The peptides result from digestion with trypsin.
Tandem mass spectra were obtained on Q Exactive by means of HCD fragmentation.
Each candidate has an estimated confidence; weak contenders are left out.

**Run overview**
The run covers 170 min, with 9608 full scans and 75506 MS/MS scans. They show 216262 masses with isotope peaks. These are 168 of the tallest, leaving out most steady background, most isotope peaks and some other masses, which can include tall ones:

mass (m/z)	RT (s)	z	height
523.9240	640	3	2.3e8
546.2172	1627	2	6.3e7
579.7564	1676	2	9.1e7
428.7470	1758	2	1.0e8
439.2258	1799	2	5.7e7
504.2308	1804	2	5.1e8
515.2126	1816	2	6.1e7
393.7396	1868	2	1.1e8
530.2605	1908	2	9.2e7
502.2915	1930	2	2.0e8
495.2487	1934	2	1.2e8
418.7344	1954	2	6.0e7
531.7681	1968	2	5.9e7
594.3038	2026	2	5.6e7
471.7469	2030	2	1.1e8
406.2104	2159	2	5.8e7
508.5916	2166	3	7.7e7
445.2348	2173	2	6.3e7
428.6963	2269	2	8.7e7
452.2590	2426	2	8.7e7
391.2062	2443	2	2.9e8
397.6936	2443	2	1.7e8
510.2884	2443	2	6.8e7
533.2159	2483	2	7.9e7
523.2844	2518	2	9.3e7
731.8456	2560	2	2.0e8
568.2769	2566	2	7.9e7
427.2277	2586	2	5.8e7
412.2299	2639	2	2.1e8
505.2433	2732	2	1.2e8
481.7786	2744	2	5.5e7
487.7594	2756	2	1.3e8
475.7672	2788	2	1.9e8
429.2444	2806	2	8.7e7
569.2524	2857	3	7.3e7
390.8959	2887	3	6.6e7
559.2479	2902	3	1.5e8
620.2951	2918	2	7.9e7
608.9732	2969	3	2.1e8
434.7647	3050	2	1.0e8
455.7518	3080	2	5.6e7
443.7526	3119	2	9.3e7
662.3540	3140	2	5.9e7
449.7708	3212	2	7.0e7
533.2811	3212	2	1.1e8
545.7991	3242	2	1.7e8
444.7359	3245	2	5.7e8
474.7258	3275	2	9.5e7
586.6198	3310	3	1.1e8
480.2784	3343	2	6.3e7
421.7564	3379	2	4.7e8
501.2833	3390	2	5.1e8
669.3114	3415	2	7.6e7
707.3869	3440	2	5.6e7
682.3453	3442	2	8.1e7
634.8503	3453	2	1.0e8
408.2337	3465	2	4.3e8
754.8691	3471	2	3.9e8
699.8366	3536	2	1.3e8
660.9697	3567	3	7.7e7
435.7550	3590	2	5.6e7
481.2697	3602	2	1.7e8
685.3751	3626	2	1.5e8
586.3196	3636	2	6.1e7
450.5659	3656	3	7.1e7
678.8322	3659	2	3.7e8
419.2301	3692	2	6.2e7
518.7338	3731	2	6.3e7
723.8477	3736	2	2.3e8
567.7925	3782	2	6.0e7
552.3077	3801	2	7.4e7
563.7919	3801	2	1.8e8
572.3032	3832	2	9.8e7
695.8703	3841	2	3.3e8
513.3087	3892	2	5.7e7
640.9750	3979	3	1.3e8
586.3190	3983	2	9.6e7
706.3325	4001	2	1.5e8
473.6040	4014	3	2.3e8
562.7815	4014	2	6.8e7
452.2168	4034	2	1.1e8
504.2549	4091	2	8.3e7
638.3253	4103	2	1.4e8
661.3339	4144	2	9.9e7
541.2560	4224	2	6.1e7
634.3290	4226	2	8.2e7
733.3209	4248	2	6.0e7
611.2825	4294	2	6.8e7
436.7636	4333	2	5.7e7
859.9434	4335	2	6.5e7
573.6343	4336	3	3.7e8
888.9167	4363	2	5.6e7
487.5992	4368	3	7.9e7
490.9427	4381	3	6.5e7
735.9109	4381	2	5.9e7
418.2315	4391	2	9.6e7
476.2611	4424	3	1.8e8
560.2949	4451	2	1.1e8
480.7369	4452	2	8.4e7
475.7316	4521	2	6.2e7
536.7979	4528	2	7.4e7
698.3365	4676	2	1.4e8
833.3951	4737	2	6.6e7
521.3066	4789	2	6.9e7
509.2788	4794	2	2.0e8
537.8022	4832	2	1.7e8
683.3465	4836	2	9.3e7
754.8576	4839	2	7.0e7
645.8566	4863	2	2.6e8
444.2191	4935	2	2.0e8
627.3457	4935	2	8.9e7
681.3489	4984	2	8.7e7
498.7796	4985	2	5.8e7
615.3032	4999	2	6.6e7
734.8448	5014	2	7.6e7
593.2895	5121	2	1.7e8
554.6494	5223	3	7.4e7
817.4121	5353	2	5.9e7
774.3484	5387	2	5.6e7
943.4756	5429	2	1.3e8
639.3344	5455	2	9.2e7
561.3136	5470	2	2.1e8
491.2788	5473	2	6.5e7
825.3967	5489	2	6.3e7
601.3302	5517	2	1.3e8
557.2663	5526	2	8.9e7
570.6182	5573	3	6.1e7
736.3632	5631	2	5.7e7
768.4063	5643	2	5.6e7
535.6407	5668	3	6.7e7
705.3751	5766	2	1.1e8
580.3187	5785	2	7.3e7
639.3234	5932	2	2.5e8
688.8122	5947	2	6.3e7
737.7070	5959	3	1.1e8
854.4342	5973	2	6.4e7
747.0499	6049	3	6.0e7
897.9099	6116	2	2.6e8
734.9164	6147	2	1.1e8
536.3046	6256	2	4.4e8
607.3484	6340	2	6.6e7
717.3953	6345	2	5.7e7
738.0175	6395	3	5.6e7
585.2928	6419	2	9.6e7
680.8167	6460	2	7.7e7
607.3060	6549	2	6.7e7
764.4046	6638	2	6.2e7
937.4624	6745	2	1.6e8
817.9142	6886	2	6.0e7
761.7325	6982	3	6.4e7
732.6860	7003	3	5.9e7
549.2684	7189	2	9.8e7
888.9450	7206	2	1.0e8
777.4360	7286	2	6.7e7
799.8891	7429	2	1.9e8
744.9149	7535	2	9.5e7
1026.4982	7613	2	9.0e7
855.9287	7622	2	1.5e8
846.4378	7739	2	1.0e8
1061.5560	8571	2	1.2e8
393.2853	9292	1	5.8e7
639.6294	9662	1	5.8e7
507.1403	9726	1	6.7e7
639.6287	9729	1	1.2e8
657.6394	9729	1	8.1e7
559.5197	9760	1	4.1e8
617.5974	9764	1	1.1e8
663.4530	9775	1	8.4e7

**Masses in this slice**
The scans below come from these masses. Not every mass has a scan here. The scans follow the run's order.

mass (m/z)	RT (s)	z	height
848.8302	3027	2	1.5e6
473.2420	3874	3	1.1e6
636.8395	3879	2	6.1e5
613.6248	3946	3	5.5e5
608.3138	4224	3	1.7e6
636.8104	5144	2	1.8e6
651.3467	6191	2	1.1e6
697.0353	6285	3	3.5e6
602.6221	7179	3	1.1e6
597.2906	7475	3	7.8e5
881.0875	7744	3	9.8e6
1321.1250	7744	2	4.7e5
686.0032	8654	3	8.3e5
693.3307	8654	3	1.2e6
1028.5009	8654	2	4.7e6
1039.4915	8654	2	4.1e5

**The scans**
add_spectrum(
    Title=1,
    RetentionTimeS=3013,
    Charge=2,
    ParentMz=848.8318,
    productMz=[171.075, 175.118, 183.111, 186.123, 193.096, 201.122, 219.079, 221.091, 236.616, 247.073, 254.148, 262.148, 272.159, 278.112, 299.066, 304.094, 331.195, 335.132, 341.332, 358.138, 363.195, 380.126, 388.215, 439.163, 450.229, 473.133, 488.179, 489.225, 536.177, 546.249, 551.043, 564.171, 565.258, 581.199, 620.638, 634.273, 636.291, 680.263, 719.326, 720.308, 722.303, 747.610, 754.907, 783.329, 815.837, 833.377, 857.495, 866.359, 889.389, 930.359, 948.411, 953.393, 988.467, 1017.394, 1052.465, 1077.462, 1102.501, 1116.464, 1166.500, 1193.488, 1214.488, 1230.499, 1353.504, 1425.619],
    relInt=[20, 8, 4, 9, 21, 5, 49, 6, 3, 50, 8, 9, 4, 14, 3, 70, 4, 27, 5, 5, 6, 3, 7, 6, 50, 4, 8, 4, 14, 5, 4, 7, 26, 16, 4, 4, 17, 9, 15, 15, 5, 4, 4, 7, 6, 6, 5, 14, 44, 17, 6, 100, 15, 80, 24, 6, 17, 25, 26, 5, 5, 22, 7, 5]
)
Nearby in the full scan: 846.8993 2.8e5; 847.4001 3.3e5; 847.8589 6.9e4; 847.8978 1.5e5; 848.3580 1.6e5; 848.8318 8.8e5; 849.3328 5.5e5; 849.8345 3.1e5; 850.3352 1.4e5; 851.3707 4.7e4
Proposed sequence: DMGYNVSM(+15.99)M(+15.99)ADSTSR, very strong
Assignments:
mz,ion
953.39,y9-CH4SO
1017.39,y9
304.09,b3
247.07,b2
450.23,y4
219.08,a2
335.13,int(GYN)
1166.50,y11-CH4SO
565.26,y5
1116.46,y10
1052.47,y10-CH4SO
1230.50,y11
193.10,int(GY-CO)
636.29,y6
930.36,y8
581.20,b5
719.33,y7-CH4SO
278.11,int(YN)
866.36,y8-CH4SO
680.26,b6
262.15,y2
175.12,y1
783.33,y7
564.17,b5-NH3
221.09,int(GY)
363.20,y3

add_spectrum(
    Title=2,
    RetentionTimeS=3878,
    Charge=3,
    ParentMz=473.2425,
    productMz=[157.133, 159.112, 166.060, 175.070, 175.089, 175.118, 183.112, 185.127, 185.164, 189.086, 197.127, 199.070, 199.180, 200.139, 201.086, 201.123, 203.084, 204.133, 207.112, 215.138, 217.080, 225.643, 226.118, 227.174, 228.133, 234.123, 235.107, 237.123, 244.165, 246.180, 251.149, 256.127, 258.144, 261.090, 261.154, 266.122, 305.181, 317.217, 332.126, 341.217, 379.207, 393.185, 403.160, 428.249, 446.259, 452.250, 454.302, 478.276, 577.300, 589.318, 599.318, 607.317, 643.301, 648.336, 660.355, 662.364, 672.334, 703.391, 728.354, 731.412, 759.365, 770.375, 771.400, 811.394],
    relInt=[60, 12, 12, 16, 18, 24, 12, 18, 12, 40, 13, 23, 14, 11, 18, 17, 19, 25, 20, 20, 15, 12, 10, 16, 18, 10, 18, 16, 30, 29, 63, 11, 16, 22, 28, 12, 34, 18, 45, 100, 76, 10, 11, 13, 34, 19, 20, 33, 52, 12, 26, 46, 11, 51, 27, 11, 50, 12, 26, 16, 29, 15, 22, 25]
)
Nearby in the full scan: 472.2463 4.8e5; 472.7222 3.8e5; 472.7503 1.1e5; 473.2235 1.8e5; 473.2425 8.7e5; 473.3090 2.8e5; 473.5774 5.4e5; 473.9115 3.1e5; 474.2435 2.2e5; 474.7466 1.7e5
Proposed sequence: IHQVEYAMEAVK, very strong
Assignments:
mz,ion
379.21,b3
251.15,b2
577.30,y5
648.34,y6
607.32,b5
332.13,int(AME)
446.26,y4
478.28,b4
246.18,y2
811.39,y7
317.22,y3
770.38,b6
428.25,y4-H2O
159.11,y3^2
403.16,int(AMEA)

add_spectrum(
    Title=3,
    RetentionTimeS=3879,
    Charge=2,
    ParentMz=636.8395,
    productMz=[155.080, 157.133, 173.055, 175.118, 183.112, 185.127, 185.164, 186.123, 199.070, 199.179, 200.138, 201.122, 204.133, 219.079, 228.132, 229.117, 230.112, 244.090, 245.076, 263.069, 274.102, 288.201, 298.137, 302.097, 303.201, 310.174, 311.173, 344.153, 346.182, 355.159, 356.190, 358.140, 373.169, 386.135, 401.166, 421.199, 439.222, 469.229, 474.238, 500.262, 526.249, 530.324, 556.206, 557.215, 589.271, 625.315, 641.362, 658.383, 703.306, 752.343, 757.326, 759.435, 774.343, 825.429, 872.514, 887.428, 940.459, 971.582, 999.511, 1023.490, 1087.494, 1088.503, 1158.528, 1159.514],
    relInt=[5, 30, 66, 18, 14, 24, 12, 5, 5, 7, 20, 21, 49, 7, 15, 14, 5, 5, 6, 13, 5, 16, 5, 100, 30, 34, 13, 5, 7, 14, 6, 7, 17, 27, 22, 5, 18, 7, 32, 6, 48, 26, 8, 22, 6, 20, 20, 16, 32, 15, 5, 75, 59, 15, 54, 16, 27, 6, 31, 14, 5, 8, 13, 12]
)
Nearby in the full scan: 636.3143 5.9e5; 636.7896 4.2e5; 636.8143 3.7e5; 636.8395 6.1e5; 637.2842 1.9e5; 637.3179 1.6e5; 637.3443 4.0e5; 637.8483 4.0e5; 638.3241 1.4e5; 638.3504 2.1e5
Proposed sequence: GDEVLTQGGLVGK, weak or GDEVLTQGGIVGK, weak
Assignments (top candidate):
mz,ion
302.10,b3
759.44,y8
173.06,b2
872.51,y9
204.13,y2
303.20,y3
530.32,y6
401.17,b4
641.36,y7-NH3
373.17,a4
658.38,y7
228.13,int(GGL)
356.19,int(QGGL)
971.58,y10
344.15,int(TQGG)
274.10,a3
186.12,y2-H2O

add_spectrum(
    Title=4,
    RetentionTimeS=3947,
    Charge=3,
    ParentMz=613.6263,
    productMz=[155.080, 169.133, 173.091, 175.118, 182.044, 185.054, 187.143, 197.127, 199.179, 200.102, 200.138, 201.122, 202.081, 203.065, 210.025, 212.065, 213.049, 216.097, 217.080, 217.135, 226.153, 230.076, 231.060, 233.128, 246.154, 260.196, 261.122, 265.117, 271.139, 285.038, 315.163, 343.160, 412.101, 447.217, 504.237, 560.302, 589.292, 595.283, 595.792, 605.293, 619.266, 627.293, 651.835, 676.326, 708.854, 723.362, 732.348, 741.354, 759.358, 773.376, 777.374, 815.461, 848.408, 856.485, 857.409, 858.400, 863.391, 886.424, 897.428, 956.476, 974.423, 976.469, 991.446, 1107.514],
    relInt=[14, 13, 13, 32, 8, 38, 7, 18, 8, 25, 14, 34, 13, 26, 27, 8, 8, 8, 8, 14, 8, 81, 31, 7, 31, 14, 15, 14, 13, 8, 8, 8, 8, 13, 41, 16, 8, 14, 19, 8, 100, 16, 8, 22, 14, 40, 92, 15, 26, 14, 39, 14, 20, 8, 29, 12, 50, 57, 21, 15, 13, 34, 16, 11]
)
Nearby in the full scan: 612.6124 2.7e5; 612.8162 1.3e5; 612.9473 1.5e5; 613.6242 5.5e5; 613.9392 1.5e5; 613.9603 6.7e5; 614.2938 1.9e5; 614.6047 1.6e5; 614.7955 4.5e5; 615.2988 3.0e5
Proposed sequence: KPYSEATAQMIDEEAR, very strong
Assignments:
mz,ion
619.27,y5
732.35,y6
863.39,y7
504.24,y4
777.37,b7
976.47,b9
175.12,y1
246.15,y2
759.36,b7-H2O
676.33,b6
848.41,b8
991.45,y8
974.42,y8-NH3
1107.51,b10
226.15,b2
605.29,b5

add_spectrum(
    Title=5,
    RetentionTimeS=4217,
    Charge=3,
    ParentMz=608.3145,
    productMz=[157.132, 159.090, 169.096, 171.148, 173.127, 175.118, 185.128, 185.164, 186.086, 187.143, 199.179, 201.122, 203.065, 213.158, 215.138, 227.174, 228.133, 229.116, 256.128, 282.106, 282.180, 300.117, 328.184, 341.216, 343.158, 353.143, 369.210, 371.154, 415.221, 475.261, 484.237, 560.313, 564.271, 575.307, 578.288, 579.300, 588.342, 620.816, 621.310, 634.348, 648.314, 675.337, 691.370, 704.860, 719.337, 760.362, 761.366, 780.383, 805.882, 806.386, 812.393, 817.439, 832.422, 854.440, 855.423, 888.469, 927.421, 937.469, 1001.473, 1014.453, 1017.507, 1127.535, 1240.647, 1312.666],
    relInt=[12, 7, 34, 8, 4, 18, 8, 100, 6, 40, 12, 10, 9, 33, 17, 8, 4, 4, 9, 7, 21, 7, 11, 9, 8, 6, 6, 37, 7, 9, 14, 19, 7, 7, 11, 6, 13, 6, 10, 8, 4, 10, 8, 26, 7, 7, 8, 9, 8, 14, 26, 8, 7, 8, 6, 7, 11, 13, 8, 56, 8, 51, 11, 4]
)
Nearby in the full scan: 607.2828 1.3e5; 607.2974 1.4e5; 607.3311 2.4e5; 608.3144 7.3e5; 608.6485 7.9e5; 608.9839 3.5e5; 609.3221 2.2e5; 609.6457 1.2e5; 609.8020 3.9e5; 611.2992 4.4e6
Proposed sequence: LVDSPAIISDHDNAVTR, very strong
Assignments:
mz,ion
185.16,a2
1014.45,y9
1127.54,y10
371.15,int(DSPA)
169.10,int(PA)
213.16,b2
812.39,y7
704.86,y13^2
282.18,int(PAI)
560.31,y5
175.12,y1
806.39,y15^2 isotope
157.13,int(AI-CO)
199.18,int(II-CO)
927.42,y8
328.18,b3
201.12,int(IS)
675.34,y6
256.13,int(SPA)
203.07,int(DS)
805.88,y15^2
227.17,int(II)
185.13,int(AI)
282.11,int(DSP-H2O)
300.12,int(DSP)
415.22,b4
564.27,y10^2
369.21,int(SPAI)
186.09,int(NA)
620.82,y11^2
855.42,y16^2
173.13,int(IS-CO)

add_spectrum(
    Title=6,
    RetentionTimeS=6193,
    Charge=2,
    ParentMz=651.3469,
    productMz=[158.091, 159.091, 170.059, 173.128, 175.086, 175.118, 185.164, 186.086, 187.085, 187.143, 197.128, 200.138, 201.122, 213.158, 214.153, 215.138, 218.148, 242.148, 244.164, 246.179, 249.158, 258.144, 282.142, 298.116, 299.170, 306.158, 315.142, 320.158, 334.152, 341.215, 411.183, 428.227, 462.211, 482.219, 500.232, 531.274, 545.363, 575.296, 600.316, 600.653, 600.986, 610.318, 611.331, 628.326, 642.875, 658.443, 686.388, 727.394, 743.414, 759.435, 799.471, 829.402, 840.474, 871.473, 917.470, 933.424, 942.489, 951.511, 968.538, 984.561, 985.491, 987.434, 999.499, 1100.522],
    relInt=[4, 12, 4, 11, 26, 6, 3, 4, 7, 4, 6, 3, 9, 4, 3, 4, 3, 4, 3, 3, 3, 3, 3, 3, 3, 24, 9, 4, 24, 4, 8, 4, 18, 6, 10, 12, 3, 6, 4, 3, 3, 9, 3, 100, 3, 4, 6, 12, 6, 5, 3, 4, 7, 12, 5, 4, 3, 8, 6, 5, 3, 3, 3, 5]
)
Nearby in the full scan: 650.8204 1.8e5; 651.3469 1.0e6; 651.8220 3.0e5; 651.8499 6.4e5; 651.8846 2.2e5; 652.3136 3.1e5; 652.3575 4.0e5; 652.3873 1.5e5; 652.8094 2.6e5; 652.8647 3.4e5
Proposed sequence: FWQLVPPSEAK, very strong
Assignments:
mz,ion
628.33,y6
334.15,b2
306.16,a2
462.21,b3
531.27,y5
159.09,immonium W
727.39,y7
201.12,y2-NH3
610.32,y6-H2O
315.14,int(WQ)
411.18,int(PPSE)
951.51,y9-NH3
840.47,y8
968.54,y9
482.22,int(PPSEA)
197.13,int(VP)
575.30,b4
242.15,int(QL)
341.22,int(QLV)
213.16,int(LV)
428.23,int(WQL)
218.15,y2
200.14,y2-H2O
214.15,int(QL-CO)
185.16,int(LV-CO)
282.14,int(PPS)

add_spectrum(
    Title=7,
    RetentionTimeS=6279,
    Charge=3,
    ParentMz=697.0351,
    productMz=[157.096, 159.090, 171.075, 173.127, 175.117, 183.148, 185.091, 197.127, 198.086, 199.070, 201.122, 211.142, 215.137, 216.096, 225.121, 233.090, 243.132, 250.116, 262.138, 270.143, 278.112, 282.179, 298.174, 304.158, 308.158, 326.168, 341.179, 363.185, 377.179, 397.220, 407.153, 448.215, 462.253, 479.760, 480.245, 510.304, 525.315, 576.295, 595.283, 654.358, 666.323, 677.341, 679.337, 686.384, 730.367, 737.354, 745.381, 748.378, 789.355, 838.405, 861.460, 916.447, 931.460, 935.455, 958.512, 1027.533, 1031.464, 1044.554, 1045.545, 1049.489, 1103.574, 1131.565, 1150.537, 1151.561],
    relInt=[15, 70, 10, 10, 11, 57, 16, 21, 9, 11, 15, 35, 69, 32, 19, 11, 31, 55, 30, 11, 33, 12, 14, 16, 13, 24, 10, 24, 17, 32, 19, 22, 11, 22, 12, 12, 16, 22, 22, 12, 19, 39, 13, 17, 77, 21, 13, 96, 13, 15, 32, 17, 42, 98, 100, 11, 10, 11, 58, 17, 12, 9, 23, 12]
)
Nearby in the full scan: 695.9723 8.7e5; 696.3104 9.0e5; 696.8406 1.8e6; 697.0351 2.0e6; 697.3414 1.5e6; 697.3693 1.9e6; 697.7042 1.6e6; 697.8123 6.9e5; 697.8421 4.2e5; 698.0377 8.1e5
Proposed sequence: not identified

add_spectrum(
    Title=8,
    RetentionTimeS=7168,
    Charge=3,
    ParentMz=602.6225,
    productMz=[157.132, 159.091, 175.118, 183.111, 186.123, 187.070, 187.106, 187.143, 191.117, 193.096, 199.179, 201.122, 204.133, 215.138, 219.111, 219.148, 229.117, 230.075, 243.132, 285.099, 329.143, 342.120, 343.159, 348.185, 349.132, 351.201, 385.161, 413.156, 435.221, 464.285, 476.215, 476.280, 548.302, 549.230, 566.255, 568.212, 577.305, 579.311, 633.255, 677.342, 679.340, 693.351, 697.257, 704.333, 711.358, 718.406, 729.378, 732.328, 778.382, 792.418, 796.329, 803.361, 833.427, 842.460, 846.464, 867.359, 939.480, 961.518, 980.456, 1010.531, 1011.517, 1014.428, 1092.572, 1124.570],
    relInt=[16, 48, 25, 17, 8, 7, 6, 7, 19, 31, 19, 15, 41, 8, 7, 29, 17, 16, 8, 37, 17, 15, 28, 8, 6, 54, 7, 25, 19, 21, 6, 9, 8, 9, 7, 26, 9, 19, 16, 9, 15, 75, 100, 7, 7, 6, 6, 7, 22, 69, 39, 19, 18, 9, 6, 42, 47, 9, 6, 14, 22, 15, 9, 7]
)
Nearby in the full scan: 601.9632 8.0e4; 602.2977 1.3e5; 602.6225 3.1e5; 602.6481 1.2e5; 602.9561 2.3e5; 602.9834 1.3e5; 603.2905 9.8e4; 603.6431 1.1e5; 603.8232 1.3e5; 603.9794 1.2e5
Proposed sequence: M(+15.99)HGPEEVAFSNALFGAI, strong or MH(+15.99)GPEEVAFSNALFGAI, very weak
Assignments (top candidate):
mz,ion
697.26,b6
792.42,y8
939.48,y9
867.36,b8
796.33,b7
285.10,b2
568.21,b5
803.36,b8-CH4SO
633.26,b6-CH4SO
1014.43,b9
342.12,b3
1010.53,y10
1092.57,y11-NH3
732.33,b7-CH4SO
349.13,b6^2

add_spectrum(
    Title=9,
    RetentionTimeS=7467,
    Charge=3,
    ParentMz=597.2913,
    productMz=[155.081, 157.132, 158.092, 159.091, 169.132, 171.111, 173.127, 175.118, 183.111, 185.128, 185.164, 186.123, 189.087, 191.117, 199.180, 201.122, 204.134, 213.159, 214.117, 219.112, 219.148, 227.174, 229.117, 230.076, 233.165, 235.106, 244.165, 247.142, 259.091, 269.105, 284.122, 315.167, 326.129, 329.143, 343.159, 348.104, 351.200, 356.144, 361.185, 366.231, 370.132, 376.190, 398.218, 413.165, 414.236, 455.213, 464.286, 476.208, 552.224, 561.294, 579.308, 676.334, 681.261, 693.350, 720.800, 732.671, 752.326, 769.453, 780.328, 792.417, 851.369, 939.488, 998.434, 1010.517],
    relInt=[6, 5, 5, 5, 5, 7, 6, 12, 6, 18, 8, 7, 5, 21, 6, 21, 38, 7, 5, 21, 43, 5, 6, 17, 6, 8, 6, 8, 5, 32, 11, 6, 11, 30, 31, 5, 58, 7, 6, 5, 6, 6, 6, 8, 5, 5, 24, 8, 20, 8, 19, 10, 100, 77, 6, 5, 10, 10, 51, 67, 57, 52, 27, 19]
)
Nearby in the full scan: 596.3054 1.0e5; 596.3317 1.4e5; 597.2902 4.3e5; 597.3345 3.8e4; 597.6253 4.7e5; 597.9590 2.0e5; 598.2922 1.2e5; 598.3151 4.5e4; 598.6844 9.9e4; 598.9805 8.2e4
Relative to scan 8, the neutral mass is about 15.99 Da lighter. Recurring here: that scan's y8, y9 and y10. Shifted by that mass: that scan's b2 to 269.11, b3 to 326.13, b5 to 552.22, b6 to 681.26, b7 to 780.33.
Proposed sequence: MHGPEEVAFSNALFGAI, strong
Assignments:
mz,ion
681.26,b6
792.42,y8
851.37,b8
939.49,y9
780.33,b7
269.11,b2
998.43,b9
552.22,b5
1010.52,y10
185.13,y2-H2O
284.12,int(GPE)
326.13,b3
413.17,int(GPEE)
356.14,int(PEE)
455.21,int(PEEV)

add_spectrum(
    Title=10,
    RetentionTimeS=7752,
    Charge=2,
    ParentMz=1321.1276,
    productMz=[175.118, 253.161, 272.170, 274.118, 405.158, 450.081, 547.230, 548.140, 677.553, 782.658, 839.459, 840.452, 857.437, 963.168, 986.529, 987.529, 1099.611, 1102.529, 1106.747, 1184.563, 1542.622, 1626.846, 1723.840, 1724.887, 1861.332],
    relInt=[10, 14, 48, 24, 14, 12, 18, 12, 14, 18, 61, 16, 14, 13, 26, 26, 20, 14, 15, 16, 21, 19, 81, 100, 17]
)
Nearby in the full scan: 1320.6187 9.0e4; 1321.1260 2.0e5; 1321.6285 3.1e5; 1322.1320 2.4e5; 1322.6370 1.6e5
Proposed sequence: SWMAAQDQPHENFIFPEEVLPR, strong
Assignments:
mz,ion
839.46,y7
272.17,y2
987.53,y8 isotope
986.53,y8
274.12,b2
1099.61,y9
547.23,b5
1184.56,y20^2
405.16,b3
175.12,y1

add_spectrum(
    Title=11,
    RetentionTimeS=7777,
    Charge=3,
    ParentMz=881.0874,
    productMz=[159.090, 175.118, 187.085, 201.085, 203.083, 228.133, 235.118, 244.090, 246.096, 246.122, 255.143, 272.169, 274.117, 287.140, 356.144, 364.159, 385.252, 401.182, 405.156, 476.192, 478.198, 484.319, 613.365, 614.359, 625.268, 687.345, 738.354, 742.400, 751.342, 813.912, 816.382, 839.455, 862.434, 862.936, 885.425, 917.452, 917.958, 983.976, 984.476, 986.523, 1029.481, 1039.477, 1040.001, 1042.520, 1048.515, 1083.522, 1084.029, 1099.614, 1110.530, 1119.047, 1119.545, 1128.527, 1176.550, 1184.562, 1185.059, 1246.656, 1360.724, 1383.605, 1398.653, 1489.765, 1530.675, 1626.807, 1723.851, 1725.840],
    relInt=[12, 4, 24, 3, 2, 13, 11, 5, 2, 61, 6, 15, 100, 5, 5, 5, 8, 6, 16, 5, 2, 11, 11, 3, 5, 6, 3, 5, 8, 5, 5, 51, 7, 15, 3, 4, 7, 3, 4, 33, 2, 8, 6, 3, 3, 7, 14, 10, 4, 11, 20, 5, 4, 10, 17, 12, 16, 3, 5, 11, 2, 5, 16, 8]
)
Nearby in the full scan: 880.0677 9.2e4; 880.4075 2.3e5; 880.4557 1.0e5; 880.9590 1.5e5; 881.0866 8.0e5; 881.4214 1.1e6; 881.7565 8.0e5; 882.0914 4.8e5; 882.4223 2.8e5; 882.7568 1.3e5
The same neutral mass as scan 10, in a different charge state and at about the same time. Shared peaks include that scan's b2, b3, y1, y2, y7, y8, y9 and y20^2.
Proposed sequence: SWMAAQDQPHENFIFPEEVLPR, very strong
Assignments:
mz,ion
274.12,b2
246.12,a2
839.46,y7
986.52,y8
1119.55,y19^2 isotope
1185.06,y20^2 isotope
1360.72,y11
1723.85,y14
405.16,b3
862.94,y14^2 isotope
272.17,y2
1084.03,y18^2 isotope
1246.66,y10
159.09,immonium W
1119.05,y19^2
1489.77,y12
613.37,y5
235.12,int(PH)
484.32,y4
1099.61,y9
1184.56,y20^2
385.25,y3
862.43,y14^2
917.96,y15-NH3^2
1083.52,y18^2
255.14,y2-NH3
1626.81,y13
625.27,int(PHENF)
476.19,b4
742.40,y6
244.09,int(QD)
356.14,int(PEE)
364.16,int(PHE)
813.91,y13^2
917.45,y15-H2O^2
1110.53,y19-NH3^2
984.48,y16^2 isotope
175.12,y1
983.98,y16^2
738.35,int(PHENFI)
478.20,int(DQPH)
203.08,int(MA)

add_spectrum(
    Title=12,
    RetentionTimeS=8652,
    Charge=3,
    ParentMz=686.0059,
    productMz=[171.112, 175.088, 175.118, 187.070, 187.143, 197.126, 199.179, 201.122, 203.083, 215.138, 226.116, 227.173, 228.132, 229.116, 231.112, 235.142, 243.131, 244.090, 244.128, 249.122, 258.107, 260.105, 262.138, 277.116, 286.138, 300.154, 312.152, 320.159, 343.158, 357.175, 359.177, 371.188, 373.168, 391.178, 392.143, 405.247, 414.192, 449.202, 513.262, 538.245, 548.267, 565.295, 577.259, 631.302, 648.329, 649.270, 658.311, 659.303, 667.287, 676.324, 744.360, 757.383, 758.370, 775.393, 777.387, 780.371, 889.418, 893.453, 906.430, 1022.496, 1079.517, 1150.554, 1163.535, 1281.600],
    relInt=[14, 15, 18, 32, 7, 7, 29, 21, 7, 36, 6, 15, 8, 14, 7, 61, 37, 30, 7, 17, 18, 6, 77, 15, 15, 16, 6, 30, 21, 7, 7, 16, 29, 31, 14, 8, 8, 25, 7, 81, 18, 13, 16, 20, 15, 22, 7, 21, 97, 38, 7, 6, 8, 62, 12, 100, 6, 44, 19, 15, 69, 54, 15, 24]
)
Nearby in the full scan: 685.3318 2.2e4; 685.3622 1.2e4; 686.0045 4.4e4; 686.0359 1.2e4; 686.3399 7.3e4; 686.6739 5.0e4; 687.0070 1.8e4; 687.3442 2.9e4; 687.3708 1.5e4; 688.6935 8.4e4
Proposed sequence: VYGLDQVMAGELLEFEDK, very strong
Assignments:
mz,ion
780.37,y6
667.29,y5
538.25,y4
262.14,y2
1079.52,y9
775.39,b7
235.14,a2
1150.55,y10
893.45,y7
676.32,b6
243.13,int(EL)
215.14,int(EL-CO)
187.07,int(GE)
391.18,y3
320.16,b3
244.09,int(DQ)
373.17,y3-H2O
199.18,int(LL-CO)
449.20,int(YGLD)
1281.60,y11
343.16,int(DQV)
659.30,b6-NH3
201.12,int(LD-CO)
906.43,b8
548.27,b5
258.11,int(AGE)
249.12,int(EF-CO)
371.19,int(AGEL)
300.15,int(GEL)
1163.54,b11
286.14,int(GLD)
227.17,int(LL)
175.09,int(MA-CO)
277.12,int(EF)
648.33,a6
1022.50,y8
171.11,int(GL)
229.12,int(LD)
392.14,int(FED)
758.37,b7-NH3
414.19,int(GLDQ)
228.13,int(QV)
357.18,int(LDQ)
658.31,b6-H2O
231.11,int(VM)
203.08,int(MA)
244.13,y2-H2O
260.11,int(MAG)
757.38,b7-H2O

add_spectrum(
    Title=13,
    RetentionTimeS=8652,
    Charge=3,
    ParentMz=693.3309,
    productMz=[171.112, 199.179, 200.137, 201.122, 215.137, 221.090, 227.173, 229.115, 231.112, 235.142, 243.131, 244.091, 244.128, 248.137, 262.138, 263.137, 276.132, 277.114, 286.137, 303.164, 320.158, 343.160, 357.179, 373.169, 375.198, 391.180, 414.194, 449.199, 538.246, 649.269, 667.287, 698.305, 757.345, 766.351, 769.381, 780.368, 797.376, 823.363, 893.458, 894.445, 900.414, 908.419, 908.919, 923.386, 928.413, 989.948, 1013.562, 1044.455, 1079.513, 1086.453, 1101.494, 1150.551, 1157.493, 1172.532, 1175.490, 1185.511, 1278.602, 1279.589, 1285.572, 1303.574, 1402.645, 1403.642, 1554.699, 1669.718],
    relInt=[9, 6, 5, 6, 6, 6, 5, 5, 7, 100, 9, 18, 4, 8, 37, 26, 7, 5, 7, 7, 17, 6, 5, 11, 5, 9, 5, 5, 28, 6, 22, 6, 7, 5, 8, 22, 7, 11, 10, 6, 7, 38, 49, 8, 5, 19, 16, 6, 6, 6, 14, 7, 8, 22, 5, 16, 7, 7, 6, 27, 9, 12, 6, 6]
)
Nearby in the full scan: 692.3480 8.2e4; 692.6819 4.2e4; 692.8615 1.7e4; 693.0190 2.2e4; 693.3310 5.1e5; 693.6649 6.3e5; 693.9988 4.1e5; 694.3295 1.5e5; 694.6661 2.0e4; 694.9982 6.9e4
Relative to scan 12, the neutral mass is about 21.97 Da heavier. The peaks in common include scan 12's y2, y3, y4, y5, y6, y7, y9 and y10. Shifted by that mass: that scan's b6 to 698.31, b7 to 797.38, b8 to 928.41, b11 to 1185.51.
Proposed sequence: VYGLDQVMAGELLEFEDK plus a sodium ion in place of a proton (+21.982 Da), site not determined, strong
Assignments:
mz,ion
235.14,a2
908.92,y16^2 isotope
908.42,y16^2
262.14,y2
538.25,y4
263.14,b2
780.37,y6
667.29,y5
989.95,y17^2
320.16,b3
1185.51,b11
373.17,y3-H2O
823.36,y14^2
893.46,y7
171.11,int(GL)
391.18,y3
243.13,int(EL)
769.38,a7
797.38,b7
900.41,a8
1150.55,y10
221.09,int(YG)
698.31,b6
215.14,int(EL-CO)
1079.51,y9
199.18,int(LL-CO)
277.11,int(EF)
928.41,b8
227.17,int(LL)
244.13,y2-H2O

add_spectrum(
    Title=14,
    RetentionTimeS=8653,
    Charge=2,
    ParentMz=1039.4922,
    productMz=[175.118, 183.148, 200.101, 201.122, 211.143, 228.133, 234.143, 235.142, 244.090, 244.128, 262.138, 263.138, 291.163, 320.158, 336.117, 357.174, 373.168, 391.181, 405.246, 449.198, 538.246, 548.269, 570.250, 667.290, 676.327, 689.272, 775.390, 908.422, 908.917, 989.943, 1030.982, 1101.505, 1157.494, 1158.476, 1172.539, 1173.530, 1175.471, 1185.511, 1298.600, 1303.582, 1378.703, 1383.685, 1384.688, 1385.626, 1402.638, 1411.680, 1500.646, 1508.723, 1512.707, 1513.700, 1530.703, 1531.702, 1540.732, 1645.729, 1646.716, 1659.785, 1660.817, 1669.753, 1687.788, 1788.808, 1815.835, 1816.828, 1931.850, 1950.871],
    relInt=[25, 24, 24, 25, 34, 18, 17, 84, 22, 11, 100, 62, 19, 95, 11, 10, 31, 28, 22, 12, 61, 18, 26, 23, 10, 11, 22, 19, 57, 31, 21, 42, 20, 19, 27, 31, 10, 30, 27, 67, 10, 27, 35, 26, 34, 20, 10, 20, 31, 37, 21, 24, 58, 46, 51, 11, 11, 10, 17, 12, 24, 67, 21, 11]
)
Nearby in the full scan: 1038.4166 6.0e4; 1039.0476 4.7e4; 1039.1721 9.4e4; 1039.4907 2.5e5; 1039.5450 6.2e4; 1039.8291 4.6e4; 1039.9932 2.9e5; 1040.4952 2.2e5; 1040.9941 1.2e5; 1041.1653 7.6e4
The same neutral mass as scan 13, in a different charge state and at about the same time. A modification may sit on another residue here, which would move the fragments between the two sites. Shared peaks include scan 13's b3, b11, y2, y3, y4, y5, y16^2 and y17^2.
Proposed sequence: VYGLDQVMAGELLEFEDK + a sodium ion in place of a proton (+21.982 Da) (site open), strong
Assignments:
mz,ion
262.14,y2
320.16,b3
235.14,a2
1303.58,y11
1816.83,b16
263.14,b2
538.25,y4
1540.73,b14
1645.73,y14
1101.51,y9
1513.70,y13-H2O isotope
1384.69,a13 isotope
1402.64,y12
989.94,y17^2
373.17,y3-H2O
1512.71,y13-H2O
1185.51,b11
391.18,y3
1172.54,y10
1298.60,b12
1383.69,a13
1385.63,y12-NH3
1531.70,y13 isotope
1815.84,y16
667.29,y5
775.39,b7
244.09,int(DQ)
1931.85,b17
1030.98,precursor-NH3^2
1530.70,y13
1411.68,b13
908.42,y16^2
228.13,int(QV)
548.27,b5
1687.79,b15
449.20,int(YGLD)
244.13,y2-H2O
676.33,b6
357.17,int(LDQ)

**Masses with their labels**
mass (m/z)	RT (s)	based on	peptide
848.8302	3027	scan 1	DMGYNVSM(+15.99)M(+15.99)ADSTSR
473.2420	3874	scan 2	IHQVEYAMEAVK
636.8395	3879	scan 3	GDEVLTQGGLVGK (I or L uncertain)
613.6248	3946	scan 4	KPYSEATAQMIDEEAR
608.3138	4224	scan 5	LVDSPAIISDHDNAVTR
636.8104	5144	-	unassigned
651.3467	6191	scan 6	FWQLVPPSEAK
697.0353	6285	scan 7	unassigned
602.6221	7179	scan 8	M(+15.99)HGPEEVAFSNALFGAI (site uncertain)
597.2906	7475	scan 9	MHGPEEVAFSNALFGAI
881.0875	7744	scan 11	SWMAAQDQPHENFIFPEEVLPR
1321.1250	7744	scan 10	SWMAAQDQPHENFIFPEEVLPR
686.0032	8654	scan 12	VYGLDQVMAGELLEFEDK
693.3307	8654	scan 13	VYGLDQVMAGELLEFEDK with a sodium ion in place of a proton (+21.982 Da); the site is not settled
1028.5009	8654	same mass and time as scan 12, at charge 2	VYGLDQVMAGELLEFEDK
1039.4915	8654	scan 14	VYGLDQVMAGELLEFEDK with a sodium ion in place of a proton (+21.982 Da) (unlocalised)